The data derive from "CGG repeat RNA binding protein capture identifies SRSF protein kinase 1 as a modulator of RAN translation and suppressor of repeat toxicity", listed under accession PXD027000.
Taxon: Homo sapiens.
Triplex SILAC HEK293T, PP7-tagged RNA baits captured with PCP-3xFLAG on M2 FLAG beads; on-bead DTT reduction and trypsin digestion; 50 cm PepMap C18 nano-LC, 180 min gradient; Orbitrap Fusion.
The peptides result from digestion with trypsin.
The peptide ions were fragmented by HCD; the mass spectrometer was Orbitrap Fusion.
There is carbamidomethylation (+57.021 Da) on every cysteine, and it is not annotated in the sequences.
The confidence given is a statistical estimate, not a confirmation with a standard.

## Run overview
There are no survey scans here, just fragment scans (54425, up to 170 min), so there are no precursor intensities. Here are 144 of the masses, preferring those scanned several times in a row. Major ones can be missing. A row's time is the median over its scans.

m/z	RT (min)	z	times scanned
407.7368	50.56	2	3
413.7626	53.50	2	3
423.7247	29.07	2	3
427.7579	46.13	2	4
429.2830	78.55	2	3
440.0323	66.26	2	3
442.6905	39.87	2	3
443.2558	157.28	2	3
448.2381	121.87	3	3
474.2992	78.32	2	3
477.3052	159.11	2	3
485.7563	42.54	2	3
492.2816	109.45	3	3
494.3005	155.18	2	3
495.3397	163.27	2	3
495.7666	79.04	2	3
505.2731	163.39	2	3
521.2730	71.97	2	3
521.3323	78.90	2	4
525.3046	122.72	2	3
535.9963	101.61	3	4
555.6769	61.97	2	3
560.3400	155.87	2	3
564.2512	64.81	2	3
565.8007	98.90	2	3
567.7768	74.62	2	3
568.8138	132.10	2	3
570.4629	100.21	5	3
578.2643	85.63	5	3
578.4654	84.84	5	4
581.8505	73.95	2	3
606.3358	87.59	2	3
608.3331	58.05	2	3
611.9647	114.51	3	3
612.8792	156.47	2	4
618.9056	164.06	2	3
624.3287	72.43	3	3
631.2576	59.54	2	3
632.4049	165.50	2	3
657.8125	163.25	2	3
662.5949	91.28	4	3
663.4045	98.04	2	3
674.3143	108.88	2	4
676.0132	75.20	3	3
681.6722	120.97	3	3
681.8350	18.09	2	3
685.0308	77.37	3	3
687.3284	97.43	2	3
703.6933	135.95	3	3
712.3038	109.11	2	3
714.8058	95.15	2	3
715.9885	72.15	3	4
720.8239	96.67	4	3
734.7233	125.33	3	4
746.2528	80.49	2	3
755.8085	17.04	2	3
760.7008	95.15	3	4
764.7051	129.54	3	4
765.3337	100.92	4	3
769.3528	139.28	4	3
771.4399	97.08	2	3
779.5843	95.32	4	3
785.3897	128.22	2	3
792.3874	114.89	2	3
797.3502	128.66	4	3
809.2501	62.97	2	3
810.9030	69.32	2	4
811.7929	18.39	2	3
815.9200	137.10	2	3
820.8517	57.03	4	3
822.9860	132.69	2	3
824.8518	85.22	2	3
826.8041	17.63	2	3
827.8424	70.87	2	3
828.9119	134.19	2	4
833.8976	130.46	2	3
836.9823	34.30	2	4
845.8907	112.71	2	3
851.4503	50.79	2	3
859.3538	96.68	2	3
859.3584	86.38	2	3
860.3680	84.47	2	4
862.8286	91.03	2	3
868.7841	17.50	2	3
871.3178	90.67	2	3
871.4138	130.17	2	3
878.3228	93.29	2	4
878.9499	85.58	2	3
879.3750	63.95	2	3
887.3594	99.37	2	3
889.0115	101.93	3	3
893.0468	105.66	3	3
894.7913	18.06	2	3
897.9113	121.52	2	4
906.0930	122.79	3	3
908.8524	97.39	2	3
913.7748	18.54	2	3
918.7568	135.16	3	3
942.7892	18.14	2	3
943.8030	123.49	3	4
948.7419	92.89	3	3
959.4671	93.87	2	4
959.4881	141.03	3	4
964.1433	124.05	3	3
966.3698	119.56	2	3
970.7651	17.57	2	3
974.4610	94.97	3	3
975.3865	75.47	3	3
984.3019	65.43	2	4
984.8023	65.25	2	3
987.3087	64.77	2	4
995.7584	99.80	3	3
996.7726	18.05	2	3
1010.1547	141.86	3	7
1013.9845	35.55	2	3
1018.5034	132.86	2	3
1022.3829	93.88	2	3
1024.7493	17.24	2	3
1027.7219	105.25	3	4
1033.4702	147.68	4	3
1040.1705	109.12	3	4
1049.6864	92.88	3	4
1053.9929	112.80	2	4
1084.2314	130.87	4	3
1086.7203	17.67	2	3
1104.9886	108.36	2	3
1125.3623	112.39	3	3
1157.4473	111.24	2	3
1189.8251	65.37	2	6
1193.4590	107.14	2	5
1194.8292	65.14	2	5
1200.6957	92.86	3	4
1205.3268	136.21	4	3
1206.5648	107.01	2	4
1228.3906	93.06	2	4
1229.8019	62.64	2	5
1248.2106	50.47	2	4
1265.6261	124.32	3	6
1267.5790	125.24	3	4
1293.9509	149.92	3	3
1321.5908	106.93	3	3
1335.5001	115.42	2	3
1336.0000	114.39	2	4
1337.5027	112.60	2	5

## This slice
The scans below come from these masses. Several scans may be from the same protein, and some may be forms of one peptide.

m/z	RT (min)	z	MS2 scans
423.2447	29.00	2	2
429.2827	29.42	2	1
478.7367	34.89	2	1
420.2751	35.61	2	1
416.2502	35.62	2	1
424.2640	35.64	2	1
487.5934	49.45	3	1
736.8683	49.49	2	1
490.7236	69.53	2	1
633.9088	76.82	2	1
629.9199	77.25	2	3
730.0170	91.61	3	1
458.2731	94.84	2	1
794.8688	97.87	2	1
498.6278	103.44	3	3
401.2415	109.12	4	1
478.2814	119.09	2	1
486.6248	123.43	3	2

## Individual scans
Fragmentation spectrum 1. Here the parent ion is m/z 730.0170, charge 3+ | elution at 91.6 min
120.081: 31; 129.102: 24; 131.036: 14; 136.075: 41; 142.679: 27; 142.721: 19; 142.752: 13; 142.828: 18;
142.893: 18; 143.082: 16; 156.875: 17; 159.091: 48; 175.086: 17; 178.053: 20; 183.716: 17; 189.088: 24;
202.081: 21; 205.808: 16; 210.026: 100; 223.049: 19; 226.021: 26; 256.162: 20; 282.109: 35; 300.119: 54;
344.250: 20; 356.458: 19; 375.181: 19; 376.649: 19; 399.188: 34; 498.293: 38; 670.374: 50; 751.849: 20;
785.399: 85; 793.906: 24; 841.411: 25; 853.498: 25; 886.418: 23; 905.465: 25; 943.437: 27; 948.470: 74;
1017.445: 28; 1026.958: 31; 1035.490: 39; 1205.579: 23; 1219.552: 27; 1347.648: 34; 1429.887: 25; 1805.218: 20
Ranked matches: {"DTTVISHSPNTSYDTALEAR[Label:13C(6)15N(4)]": "good"}
Protein: Angiomotin (AMOT, Q4VCS5)
Peak assignments: 136.075 -> imm(Y) | 189.088 -> a2 | 256.162 -> y2 | 300.119 -> b3-H2O | 399.188 -> b4-H2O | 498.293 -> y4 | 670.374 -> y6 | 785.399 -> y7 | 841.411 -> b8 | 886.418 -> y16++ | 948.470 -> y8 | 1035.490 -> y9 | 1347.648 -> y12

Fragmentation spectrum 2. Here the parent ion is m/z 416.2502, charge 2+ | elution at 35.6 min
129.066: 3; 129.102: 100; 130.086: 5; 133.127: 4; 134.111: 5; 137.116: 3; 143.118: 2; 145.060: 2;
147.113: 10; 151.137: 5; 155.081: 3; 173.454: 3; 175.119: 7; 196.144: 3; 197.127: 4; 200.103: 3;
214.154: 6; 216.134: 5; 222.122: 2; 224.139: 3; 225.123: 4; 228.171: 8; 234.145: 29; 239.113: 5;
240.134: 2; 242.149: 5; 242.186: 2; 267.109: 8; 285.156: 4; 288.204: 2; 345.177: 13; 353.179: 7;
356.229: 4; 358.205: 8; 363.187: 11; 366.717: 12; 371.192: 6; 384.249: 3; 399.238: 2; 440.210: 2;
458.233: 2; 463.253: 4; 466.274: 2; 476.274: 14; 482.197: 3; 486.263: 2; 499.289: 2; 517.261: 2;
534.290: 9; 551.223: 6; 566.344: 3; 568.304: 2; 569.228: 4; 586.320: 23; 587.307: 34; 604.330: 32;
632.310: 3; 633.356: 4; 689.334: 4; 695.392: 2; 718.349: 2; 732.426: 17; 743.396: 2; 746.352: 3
Ranked matches: {"VKQIESK": "good"}
Peak assignments: 129.102 -> y1-H2O | 130.086 -> y1-NH3 | 147.113 -> y1 | 214.154 -> internal QI-CO | 216.134 -> y2-H2O | 228.171 -> b2 | 234.145 -> y2 | 242.149 -> internal QI | 345.177 -> y3-H2O | 353.179 -> internal QIE-H2O | 356.229 -> b3 | 358.205 -> y6-NH3++ | 363.187 -> y3 | 366.717 -> y6++ | 371.192 -> internal QIE | 476.274 -> y4 | 499.289 -> internal KQIE | 586.320 -> y5-H2O | 587.307 -> y5-NH3 | 604.330 -> y5 | 732.426 -> y6

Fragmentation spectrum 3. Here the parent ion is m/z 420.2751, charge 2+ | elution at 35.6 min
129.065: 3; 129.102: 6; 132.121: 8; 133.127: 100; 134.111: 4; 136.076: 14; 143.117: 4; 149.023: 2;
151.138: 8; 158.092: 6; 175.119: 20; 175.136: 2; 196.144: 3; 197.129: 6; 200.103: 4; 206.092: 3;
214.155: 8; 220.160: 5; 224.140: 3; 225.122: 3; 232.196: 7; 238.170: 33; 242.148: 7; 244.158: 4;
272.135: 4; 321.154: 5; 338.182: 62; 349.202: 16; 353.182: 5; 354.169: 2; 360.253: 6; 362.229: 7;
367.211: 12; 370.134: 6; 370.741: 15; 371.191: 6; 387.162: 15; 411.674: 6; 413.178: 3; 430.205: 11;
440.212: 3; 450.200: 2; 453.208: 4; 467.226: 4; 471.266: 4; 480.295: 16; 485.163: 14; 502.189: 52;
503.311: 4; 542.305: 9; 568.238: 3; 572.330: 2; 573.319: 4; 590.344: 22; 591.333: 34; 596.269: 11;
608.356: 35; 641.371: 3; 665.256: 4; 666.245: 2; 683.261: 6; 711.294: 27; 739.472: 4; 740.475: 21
Ranked matches: {"K[Label:2H(4)]VGALESK[Label:2H(4)]": "fair", "VK[Label:2H(4)]GALESK[Label:2H(4)]": "speculative"}
The order of two neighbouring residues is in doubt.
Protein: Nuclear distribution protein nudE homolog 1 (NDE1, Q9NXR1) (or a close relative), if the peptide is right
Peak assignments (best match): 133.127 -> y1-H2O | 134.111 -> y1-NH3 | 151.138 -> y1 | 220.160 -> y2-H2O | 232.196 -> b2 | 238.170 -> y2 | 242.148 -> internal GAL | 349.202 -> y3-H2O | 360.253 -> b4 | 367.211 -> y3 | 371.191 -> internal GALE | 480.295 -> y4 | 590.344 -> y6-H2O | 591.333 -> y6-NH3 | 608.356 -> y6

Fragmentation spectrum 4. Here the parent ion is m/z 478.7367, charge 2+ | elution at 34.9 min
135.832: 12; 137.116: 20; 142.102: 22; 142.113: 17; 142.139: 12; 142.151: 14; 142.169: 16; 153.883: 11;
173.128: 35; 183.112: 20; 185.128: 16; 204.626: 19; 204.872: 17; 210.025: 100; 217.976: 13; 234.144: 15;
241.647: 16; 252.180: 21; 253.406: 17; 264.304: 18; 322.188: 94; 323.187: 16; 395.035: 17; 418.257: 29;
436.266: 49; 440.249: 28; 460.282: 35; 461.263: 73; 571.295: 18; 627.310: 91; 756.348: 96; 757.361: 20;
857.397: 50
Ranked matches: {"VTEGQQER[Label:13C(6)15N(4)]": "firm"}
Protein: Transcription intermediary factor 1-beta (TRIM28, Q13263)
Peak assignments: 173.128 -> a2 | 183.112 -> b2-H2O | 185.128 -> y1 | 627.310 -> y5 | 756.348 -> y6 | 857.397 -> y7

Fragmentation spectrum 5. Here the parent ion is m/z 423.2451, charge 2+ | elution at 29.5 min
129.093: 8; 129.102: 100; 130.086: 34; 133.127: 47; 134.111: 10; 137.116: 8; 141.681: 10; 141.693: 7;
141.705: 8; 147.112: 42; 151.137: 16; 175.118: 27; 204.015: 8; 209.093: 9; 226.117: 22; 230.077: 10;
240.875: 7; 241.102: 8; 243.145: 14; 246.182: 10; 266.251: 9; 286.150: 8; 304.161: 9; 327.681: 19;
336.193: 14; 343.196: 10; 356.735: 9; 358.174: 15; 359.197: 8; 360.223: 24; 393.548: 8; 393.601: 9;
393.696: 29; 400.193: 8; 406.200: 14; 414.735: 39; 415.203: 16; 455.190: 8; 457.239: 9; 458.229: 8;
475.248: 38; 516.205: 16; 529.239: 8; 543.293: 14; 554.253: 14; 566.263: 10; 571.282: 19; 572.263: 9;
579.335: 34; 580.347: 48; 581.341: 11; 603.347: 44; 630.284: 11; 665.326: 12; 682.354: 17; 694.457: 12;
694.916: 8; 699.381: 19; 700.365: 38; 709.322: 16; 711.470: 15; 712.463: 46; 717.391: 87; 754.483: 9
Ranked matches: {"KNKDNVK": "firm"}
Protein: Large ribosomal subunit protein eL38 (RPL38, P63173)
Peak assignments: 129.102 -> y1-H2O | 130.086 -> y1-NH3 | 147.112 -> y1 | 226.117 -> b2-NH3 | 243.145 -> b2 | 246.182 -> y2 | 343.196 -> y3-NH3 | 358.174 -> internal NKD | 359.197 -> y6++ | 360.223 -> y3 | 414.735 -> prec-NH3++ | 457.239 -> y4-H2O | 458.229 -> y4-NH3 | 475.248 -> y4 | 603.347 -> y5 | 682.354 -> b6-NH3 | 699.381 -> b6 | 700.365 -> y6-NH3 | 717.391 -> y6

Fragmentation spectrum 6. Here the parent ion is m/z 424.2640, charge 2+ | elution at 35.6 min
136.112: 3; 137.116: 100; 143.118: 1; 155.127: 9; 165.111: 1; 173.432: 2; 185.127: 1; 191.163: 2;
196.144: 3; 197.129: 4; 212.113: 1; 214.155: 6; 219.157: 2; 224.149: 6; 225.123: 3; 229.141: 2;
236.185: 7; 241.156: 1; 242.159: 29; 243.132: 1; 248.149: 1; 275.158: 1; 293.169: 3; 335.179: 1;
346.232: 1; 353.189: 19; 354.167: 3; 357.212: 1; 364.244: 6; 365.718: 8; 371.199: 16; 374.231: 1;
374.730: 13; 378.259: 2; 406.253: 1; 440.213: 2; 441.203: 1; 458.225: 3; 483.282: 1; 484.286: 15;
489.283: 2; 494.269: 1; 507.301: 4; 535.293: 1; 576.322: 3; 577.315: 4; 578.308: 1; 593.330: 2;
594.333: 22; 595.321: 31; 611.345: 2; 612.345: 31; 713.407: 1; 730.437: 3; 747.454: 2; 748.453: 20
Ranked matches: {"K[Label:13C(6)15N(2)]VGALESK[Label:13C(6)15N(2)]": "tentative", "VK[Label:13C(6)15N(2)]GALESK[Label:13C(6)15N(2)]": "tentative"}
The order of two neighbouring residues is in doubt.
Protein: Nuclear distribution protein nudE homolog 1 (NDE1, Q9NXR1) (or a close relative), if the peptide is right
Peak assignments (best match): 137.116 -> y1-H2O | 155.127 -> y1 | 185.127 -> internal AL | 219.157 -> b2-NH3 | 224.149 -> y2-H2O | 225.123 -> internal LE-H2O | 236.185 -> b2 | 242.159 -> y2 | 243.132 -> internal LE | 346.232 -> b4-H2O | 353.189 -> y3-H2O | 364.244 -> b4 | 371.199 -> y3 | 484.286 -> y4 | 594.333 -> y6-H2O | 595.321 -> y6-NH3 | 612.345 -> y6

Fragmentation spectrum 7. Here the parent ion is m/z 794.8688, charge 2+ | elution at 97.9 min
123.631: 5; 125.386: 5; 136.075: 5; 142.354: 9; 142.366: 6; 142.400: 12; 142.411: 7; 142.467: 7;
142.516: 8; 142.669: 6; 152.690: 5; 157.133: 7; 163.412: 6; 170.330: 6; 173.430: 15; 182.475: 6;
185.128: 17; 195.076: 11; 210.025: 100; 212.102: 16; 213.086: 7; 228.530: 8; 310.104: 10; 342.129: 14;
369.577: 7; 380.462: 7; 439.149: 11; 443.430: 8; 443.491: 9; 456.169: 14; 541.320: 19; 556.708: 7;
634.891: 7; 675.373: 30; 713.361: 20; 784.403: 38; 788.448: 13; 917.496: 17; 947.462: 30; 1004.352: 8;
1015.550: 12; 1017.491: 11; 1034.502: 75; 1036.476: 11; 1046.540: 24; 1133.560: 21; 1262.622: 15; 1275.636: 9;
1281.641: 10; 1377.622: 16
Ranked matches: {"NPDEVSYAGDNFVR[Label:13C(6)]": "firm"}
Protein: Pre-mRNA-splicing factor SLU7 (SLU7, O95391)
Peak assignments: 136.075 -> imm(Y) | 195.076 -> b2-NH3 | 212.102 -> b2 | 213.086 -> internal PD | 310.104 -> b3-NH3 | 342.129 -> internal PDE | 439.149 -> b4-NH3 | 456.169 -> b4 | 541.320 -> y4 | 713.361 -> y6 | 784.403 -> y7 | 947.462 -> y8 | 1017.491 -> y9-NH3 | 1034.502 -> y9 | 1133.560 -> y10 | 1262.622 -> y11 | 1377.622 -> y12

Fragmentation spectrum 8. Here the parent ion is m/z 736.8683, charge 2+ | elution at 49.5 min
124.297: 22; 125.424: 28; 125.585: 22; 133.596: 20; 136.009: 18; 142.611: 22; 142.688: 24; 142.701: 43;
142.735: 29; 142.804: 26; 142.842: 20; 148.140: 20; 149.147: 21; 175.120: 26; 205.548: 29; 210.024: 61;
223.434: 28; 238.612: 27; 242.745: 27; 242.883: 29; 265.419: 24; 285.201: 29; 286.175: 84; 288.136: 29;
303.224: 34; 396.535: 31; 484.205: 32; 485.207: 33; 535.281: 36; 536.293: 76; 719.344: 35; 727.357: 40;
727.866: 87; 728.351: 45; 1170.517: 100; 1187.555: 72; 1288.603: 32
Ranked matches: unassigned

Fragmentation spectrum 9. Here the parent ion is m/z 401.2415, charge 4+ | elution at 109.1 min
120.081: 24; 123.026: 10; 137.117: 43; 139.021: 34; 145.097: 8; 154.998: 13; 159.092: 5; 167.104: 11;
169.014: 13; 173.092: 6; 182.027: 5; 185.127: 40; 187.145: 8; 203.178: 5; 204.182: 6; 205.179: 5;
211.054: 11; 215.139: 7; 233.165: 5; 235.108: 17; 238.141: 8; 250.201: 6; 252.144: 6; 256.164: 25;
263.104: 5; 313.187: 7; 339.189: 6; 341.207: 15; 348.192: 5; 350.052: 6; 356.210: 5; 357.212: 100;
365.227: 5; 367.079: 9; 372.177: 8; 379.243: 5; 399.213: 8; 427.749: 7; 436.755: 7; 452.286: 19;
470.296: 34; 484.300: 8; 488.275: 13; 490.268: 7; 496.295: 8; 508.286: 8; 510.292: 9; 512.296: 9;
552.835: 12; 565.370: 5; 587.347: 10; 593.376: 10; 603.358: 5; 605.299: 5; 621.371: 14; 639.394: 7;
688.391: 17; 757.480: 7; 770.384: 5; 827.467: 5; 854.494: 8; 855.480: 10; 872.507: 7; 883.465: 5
Ranked matches: {"K[Label:13C(6)15N(2)]IEEIK[Label:13C(6)15N(2)]DFLLTAR[Label:13C(6)15N(4)]": "firm"}
Protein: Large ribosomal subunit protein eL38 (RPL38, P63173)
Peak assignments: 120.081 -> imm(F) | 145.097 -> internal TA-CO | 173.092 -> internal TA | 185.127 -> y1 | 187.145 -> internal LT-CO | 215.139 -> internal LT | 235.108 -> internal DF-CO | 250.201 -> b2 | 252.144 -> internal K[Label:13C(6)15N(2)]D | 256.164 -> y2 | 263.104 -> internal DF | 357.212 -> y3 | 365.227 -> internal IK[Label:13C(6)15N(2)]D | 372.177 -> internal IEE | 379.243 -> b3 | 399.213 -> internal K[Label:13C(6)15N(2)]DF | 427.749 -> b7-H2O++ | 436.755 -> b7++ | 452.286 -> y4-H2O | 470.296 -> y4 | 508.286 -> b4 | 510.292 -> b8++ | 512.296 -> internal IK[Label:13C(6)15N(2)]DF | 565.370 -> y5-H2O | 593.376 -> a5 | 603.358 -> b5-H2O | 621.371 -> b5 | 757.480 -> b6 | 827.467 -> y7-H2O | 854.494 -> b7-H2O | 855.480 -> b7-NH3 | 872.507 -> b7

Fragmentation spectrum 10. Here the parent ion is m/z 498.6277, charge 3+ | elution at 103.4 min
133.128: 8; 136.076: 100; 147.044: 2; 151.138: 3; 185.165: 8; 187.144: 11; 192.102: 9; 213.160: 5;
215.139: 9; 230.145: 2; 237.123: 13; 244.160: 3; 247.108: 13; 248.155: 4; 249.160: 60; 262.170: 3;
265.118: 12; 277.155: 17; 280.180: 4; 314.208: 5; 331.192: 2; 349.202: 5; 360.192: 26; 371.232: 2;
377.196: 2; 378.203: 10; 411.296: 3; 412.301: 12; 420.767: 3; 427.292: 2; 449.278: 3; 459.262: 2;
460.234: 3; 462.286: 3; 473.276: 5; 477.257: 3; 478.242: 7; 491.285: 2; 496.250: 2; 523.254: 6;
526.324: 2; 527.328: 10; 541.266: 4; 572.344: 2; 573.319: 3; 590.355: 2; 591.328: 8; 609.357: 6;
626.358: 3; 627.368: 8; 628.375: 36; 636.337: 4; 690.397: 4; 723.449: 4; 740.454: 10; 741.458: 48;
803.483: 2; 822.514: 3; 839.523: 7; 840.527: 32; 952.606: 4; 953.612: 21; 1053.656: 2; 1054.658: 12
Ranked matches: {"YLYTLVITDK[Label:2H(4)]EK[Label:2H(4)]": "firm"}
Protein: Large ribosomal subunit protein eL38 (RPL38, P63173)
Peak assignments: 133.128 -> y1-H2O | 136.076 -> imm(Y) | 151.138 -> y1 | 185.165 -> internal LV-CO | 187.144 -> internal TL-CO | 213.160 -> internal LV | 215.139 -> internal TL | 237.123 -> internal YT-CO | 247.108 -> internal YT-H2O | 248.155 -> internal DK[Label:2H(4)] | 249.160 -> a2 | 262.170 -> y2-H2O | 265.118 -> internal YT | 277.155 -> b2 | 280.180 -> y2 | 314.208 -> internal TLV | 331.192 -> internal TDK[Label:2H(4)]-H2O | 349.202 -> internal TDK[Label:2H(4)] | 360.192 -> internal LYT-H2O | 371.232 -> y6++ | 377.196 -> internal DK[Label:2H(4)]E | 378.203 -> internal LYT | 412.301 -> y3 | 420.767 -> y7++ | 427.292 -> internal TLVI | 462.286 -> internal ITDK[Label:2H(4)] | 478.242 -> internal TDK[Label:2H(4)]E | 491.285 -> internal LYTL | 523.254 -> b4-H2O | 527.328 -> y4 | 541.266 -> b4 | 628.375 -> y5 | 636.337 -> b5-H2O | 723.449 -> y6-H2O | 741.458 -> y6 | 822.514 -> y7-H2O | 840.527 -> y7 | 953.612 -> y8 | 1054.658 -> y9

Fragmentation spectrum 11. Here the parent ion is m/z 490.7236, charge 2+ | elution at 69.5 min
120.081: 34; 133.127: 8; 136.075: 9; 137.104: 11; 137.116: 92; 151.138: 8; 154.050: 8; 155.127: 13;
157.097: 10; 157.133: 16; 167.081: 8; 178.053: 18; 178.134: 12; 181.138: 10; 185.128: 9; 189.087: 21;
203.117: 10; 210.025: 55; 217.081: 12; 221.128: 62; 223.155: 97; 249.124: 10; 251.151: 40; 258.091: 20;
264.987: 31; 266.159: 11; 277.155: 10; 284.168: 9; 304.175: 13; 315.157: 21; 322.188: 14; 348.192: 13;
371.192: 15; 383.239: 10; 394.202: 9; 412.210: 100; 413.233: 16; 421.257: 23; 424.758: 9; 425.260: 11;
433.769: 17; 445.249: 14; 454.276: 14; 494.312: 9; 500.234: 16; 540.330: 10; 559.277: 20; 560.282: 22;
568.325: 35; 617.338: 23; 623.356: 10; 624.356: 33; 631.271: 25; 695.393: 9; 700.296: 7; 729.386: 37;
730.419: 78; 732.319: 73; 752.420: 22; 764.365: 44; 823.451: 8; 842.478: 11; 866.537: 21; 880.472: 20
Ranked matches: {"SEGFDTYR[Label:13C(6)]": "tentative"}
Protein: Proliferating cell nuclear antigen (PCNA, P12004), if the peptide is right
Peak assignments: 120.081 -> imm(F) | 136.075 -> imm(Y) | 181.138 -> y1 | 189.087 -> a2 | 217.081 -> b2 | 445.249 -> y3 | 764.365 -> y6

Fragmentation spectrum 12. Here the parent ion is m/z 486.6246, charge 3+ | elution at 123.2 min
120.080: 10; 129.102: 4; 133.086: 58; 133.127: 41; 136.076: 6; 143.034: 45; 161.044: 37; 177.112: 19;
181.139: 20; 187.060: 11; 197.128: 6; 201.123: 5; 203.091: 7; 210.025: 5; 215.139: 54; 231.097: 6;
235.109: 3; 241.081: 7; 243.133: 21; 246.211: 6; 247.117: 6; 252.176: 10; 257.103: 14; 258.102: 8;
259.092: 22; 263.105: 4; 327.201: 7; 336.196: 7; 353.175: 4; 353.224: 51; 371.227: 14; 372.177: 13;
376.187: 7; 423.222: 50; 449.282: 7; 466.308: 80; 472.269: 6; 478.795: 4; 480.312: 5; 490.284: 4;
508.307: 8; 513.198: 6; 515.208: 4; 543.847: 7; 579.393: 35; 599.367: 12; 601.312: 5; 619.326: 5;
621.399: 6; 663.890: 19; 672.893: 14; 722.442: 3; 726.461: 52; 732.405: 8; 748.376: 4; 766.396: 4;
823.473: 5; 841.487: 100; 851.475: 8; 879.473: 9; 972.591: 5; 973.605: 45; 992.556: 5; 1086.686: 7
Ranked matches: {"IEEIK[Label:2H(4)]DFLLTAR[Label:13C(6)]": "firm"}
Protein: Large ribosomal subunit protein eL38 (RPL38, P63173)
Peak assignments: 120.080 -> imm(F) | 181.139 -> y1 | 215.139 -> a2 | 231.097 -> internal EE-CO | 235.109 -> internal DF-CO | 241.081 -> internal EE-H2O | 243.133 -> b2 | 246.211 -> internal IK[Label:2H(4)] | 252.176 -> y2 | 259.092 -> internal EE | 263.105 -> internal DF | 336.196 -> y3-NH3 | 353.224 -> y3 | 372.177 -> b3 | 376.187 -> internal DFL | 449.282 -> y4-NH3 | 466.308 -> y4 | 478.795 -> y8-NH3++ | 490.284 -> internal EIK[Label:2H(4)]D | 508.307 -> internal IK[Label:2H(4)]DF | 543.847 -> y9++ | 579.393 -> y5 | 599.367 -> b5-H2O | 663.890 -> y11-H2O++ | 672.893 -> y11++ | 726.461 -> y6 | 732.405 -> b6 | 823.473 -> y7-H2O | 841.487 -> y7 | 851.475 -> a7 | 879.473 -> b7 | 973.605 -> y8 | 992.556 -> b8 | 1086.686 -> y9

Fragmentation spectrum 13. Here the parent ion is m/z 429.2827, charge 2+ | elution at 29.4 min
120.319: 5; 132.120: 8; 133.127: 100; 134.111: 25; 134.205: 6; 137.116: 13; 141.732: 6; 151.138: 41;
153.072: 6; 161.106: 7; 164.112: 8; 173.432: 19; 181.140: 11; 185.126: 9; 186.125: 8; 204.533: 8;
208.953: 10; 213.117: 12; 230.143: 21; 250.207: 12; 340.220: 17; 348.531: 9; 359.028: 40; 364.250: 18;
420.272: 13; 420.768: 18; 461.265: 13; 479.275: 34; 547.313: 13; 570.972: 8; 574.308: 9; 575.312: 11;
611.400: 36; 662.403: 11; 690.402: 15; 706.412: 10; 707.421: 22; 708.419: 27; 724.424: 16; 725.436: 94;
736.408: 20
Ranked matches: {"K[Label:2H(4)]NK[Label:2H(4)]DNVK[Label:2H(4)]": "firm"}
Protein: Large ribosomal subunit protein eL38 (RPL38, P63173)
Peak assignments: 133.127 -> y1-H2O | 134.111 -> y1-NH3 | 151.138 -> y1 | 230.143 -> b2-NH3 | 250.207 -> y2 | 364.250 -> y3 | 420.272 -> prec-H2O++ | 420.768 -> prec-NH3++ | 461.265 -> y4-H2O | 479.275 -> y4 | 611.400 -> y5 | 690.402 -> b6-NH3 | 707.421 -> b6 | 708.419 -> y6-NH3 | 725.436 -> y6

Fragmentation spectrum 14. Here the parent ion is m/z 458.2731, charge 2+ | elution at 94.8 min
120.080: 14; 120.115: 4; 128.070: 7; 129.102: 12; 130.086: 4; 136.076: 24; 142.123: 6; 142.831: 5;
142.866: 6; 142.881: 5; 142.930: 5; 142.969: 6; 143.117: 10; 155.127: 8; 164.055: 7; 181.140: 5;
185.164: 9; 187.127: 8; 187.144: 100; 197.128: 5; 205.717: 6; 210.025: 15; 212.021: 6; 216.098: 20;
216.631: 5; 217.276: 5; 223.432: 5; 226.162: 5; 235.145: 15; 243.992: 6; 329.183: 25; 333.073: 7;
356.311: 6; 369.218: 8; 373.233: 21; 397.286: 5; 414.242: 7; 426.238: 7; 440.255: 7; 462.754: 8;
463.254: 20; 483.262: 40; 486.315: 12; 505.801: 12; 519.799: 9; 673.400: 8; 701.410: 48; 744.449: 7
Ranked matches: {"TISQLFAK[Label:13C(6)15N(2)]": "firm"}
Protein: Angiomotin (AMOT, Q4VCS5)
Peak assignments: 120.080 -> imm(F) | 155.127 -> y1 | 187.144 -> a2 | 197.128 -> b2-H2O | 226.162 -> y2 | 235.145 -> y4-NH3++ | 329.183 -> internal ISQ | 373.233 -> y3 | 486.315 -> y4 | 701.410 -> y6

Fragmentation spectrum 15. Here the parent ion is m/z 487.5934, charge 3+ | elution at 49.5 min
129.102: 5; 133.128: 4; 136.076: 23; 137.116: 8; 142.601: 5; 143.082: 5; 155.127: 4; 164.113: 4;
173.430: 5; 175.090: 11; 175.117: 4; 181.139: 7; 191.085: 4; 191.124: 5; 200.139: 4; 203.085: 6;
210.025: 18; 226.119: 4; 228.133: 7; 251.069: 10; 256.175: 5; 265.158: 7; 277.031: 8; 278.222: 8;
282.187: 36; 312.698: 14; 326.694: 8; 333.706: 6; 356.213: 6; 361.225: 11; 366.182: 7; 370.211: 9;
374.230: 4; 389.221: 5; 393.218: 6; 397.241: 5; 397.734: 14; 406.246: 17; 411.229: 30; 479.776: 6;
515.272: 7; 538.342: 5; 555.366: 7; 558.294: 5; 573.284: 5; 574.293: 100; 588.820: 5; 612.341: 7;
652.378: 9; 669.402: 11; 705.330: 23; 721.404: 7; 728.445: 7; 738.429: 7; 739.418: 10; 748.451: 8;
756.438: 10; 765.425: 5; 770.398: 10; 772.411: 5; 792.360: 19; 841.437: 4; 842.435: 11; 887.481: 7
Ranked matches: {"K[Label:2H(4)]R[Label:13C(6)]PYNSMYETR[Label:13C(6)]": "firm"}
Protein: Pre-mRNA-splicing factor SLU7 (SLU7, O95391)
Peak assignments: 136.076 -> imm(Y) | 164.113 -> y1-NH3 | 181.139 -> y1 | 265.158 -> y2-NH3 | 278.222 -> b2-NH3 | 282.187 -> y2 | 326.694 -> b5-NH3++ | 370.211 -> b6-NH3++ | 393.218 -> y3-H2O | 411.229 -> y3 | 538.342 -> b4-NH3 | 555.366 -> b4 | 574.293 -> y4 | 652.378 -> b5-NH3 | 669.402 -> b5 | 705.330 -> y5 | 728.445 -> a6 | 738.429 -> b6-H2O | 739.418 -> b6-NH3 | 756.438 -> b6 | 792.360 -> y6 | 887.481 -> b7

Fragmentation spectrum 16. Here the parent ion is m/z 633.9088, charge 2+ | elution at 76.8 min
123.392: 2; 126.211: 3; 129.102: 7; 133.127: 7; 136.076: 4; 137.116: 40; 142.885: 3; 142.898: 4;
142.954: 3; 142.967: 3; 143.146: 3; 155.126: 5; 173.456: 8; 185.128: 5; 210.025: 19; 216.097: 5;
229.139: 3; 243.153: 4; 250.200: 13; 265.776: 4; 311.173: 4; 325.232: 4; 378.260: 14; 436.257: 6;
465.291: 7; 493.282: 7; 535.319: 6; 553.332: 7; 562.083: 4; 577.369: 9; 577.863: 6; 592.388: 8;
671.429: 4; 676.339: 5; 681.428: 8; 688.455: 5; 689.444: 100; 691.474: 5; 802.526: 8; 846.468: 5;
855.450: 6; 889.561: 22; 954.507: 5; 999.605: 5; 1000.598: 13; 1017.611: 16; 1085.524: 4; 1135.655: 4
Ranked matches: {"LK[Label:13C(6)15N(2)]QSLPPGLAVK[Label:13C(6)15N(2)]": "firm"}
Protein: Large ribosomal subunit protein eL38 (RPL38, P63173)
Peak assignments: 137.116 -> y1-H2O | 155.126 -> y1 | 185.128 -> internal LA | 216.097 -> internal QS | 250.200 -> b2 | 325.232 -> y3 | 378.260 -> b3 | 436.257 -> internal PPGLA | 465.291 -> b4 | 535.319 -> internal PPGLAV | 577.369 -> y11++ | 592.388 -> y6 | 689.444 -> y7 | 802.526 -> y8 | 889.561 -> y9 | 999.605 -> y10-H2O | 1000.598 -> y10-NH3 | 1017.611 -> y10

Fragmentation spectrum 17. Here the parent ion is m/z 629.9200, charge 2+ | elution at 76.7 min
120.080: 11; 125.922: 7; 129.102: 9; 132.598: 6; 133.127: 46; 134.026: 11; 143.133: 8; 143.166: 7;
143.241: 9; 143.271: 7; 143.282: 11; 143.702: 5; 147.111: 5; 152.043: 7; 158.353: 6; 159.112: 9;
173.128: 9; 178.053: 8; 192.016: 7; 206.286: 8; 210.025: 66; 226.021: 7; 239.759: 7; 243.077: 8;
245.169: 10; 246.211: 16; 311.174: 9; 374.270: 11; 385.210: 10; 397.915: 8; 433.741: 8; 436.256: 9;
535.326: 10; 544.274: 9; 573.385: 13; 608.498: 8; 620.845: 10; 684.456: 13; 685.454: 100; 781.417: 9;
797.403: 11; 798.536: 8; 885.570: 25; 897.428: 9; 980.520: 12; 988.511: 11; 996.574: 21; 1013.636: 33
Ranked matches: {"LK[Label:2H(4)]QSLPPGLAVK[Label:2H(4)]": "good"}
Protein: Large ribosomal subunit protein eL38 (RPL38, P63173)
Peak assignments: 133.127 -> y1-H2O | 246.211 -> b2 | 374.270 -> b3 | 436.256 -> internal PPGLA | 535.326 -> internal PPGLAV | 685.454 -> y7 | 798.536 -> y8 | 885.570 -> y9 | 1013.636 -> y10

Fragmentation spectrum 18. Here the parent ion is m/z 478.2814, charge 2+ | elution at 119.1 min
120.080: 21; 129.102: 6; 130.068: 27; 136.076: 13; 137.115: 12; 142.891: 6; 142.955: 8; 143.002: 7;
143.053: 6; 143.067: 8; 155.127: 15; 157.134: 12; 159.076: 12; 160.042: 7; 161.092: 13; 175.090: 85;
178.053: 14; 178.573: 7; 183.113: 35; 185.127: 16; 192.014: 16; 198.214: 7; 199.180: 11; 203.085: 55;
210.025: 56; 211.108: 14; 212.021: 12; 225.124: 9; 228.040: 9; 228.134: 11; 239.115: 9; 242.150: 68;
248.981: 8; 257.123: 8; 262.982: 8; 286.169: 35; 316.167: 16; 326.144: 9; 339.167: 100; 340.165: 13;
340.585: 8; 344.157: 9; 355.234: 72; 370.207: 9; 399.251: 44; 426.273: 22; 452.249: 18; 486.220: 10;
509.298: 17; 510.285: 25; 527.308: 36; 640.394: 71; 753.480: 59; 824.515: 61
Ranked matches: {"MAILQIMK[Label:13C(6)15N(2)]": "firm"}
Protein: Transcription intermediary factor 1-beta (TRIM28, Q13263)
Peak assignments: 137.115 -> y1-H2O | 155.127 -> y1 | 175.090 -> a2 | 203.085 -> b2 | 286.169 -> y2 | 316.167 -> b3 | 355.234 -> internal ILQ | 399.251 -> y3 | 426.273 -> internal AILQ | 509.298 -> y4-H2O | 510.285 -> y4-NH3 | 527.308 -> y4 | 640.394 -> y5 | 753.480 -> y6 | 824.515 -> y7

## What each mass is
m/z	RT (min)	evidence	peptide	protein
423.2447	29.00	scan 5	KNKDNVK	RPL38
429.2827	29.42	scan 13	K[Label:2H(4)]NK[Label:2H(4)]DNVK[Label:2H(4)]	RPL38
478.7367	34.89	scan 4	VTEGQQER[Label:13C(6)15N(4)]	TRIM28
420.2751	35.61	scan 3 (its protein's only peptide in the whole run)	K[Label:2H(4)]VGALESK[Label:2H(4)] (uncertain)	NDE1 (or a close relative), if the peptide is right (rests on one peptide)
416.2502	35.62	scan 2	VKQIESK	-
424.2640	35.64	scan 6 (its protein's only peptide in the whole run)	K[Label:13C(6)15N(2)]VGALESK[Label:13C(6)15N(2)] (uncertain)	NDE1 (or a close relative), if the peptide is right (rests on one peptide)
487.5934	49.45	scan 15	K[Label:2H(4)]R[Label:13C(6)]PYNSMYETR[Label:13C(6)]	SLU7
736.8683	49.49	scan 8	unknown	-
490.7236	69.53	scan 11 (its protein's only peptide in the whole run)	SEGFDTYR[Label:13C(6)] (uncertain)	PCNA, if the peptide is right (rests on one peptide)
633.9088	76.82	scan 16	LK[Label:13C(6)15N(2)]QSLPPGLAVK[Label:13C(6)15N(2)]	RPL38
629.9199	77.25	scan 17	LK[Label:2H(4)]QSLPPGLAVK[Label:2H(4)]	RPL38
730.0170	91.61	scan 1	DTTVISHSPNTSYDTALEAR[Label:13C(6)15N(4)]	AMOT
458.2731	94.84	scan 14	TISQLFAK[Label:13C(6)15N(2)]	AMOT
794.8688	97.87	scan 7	NPDEVSYAGDNFVR[Label:13C(6)]	SLU7
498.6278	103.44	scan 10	YLYTLVITDK[Label:2H(4)]EK[Label:2H(4)]	RPL38
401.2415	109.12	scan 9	K[Label:13C(6)15N(2)]IEEIK[Label:13C(6)15N(2)]DFLLTAR[Label:13C(6)15N(4)]	RPL38
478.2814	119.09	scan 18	MAILQIMK[Label:13C(6)15N(2)]	TRIM28
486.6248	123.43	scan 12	IEEIK[Label:2H(4)]DFLLTAR[Label:13C(6)]	RPL38

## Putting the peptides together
- Scans 1 and 14: 2 peptides of Angiomotin (AMOT, Q4VCS5). These scans cover residues 536-543 and 707-726 of its 1084 residues.
- Scans 4 and 18: 2 peptides of Transcription intermediary factor 1-beta (TRIM28, Q13263). These scans cover residues 297-304 and 320-327 of its 835 residues.
- Scans 5, 9, 10, 12, 13, 16 and 17: 5 peptides of Large ribosomal subunit protein eL38 (RPL38, P63173). These scans cover residues 4-16, 27-33, 41-52 and 56-67 of its 70 residues.
- Scans 7 and 15: 2 peptides of Pre-mRNA-splicing factor SLU7 (SLU7, O95391). These scans cover residues 303-316 and 549-559 of its 586 residues.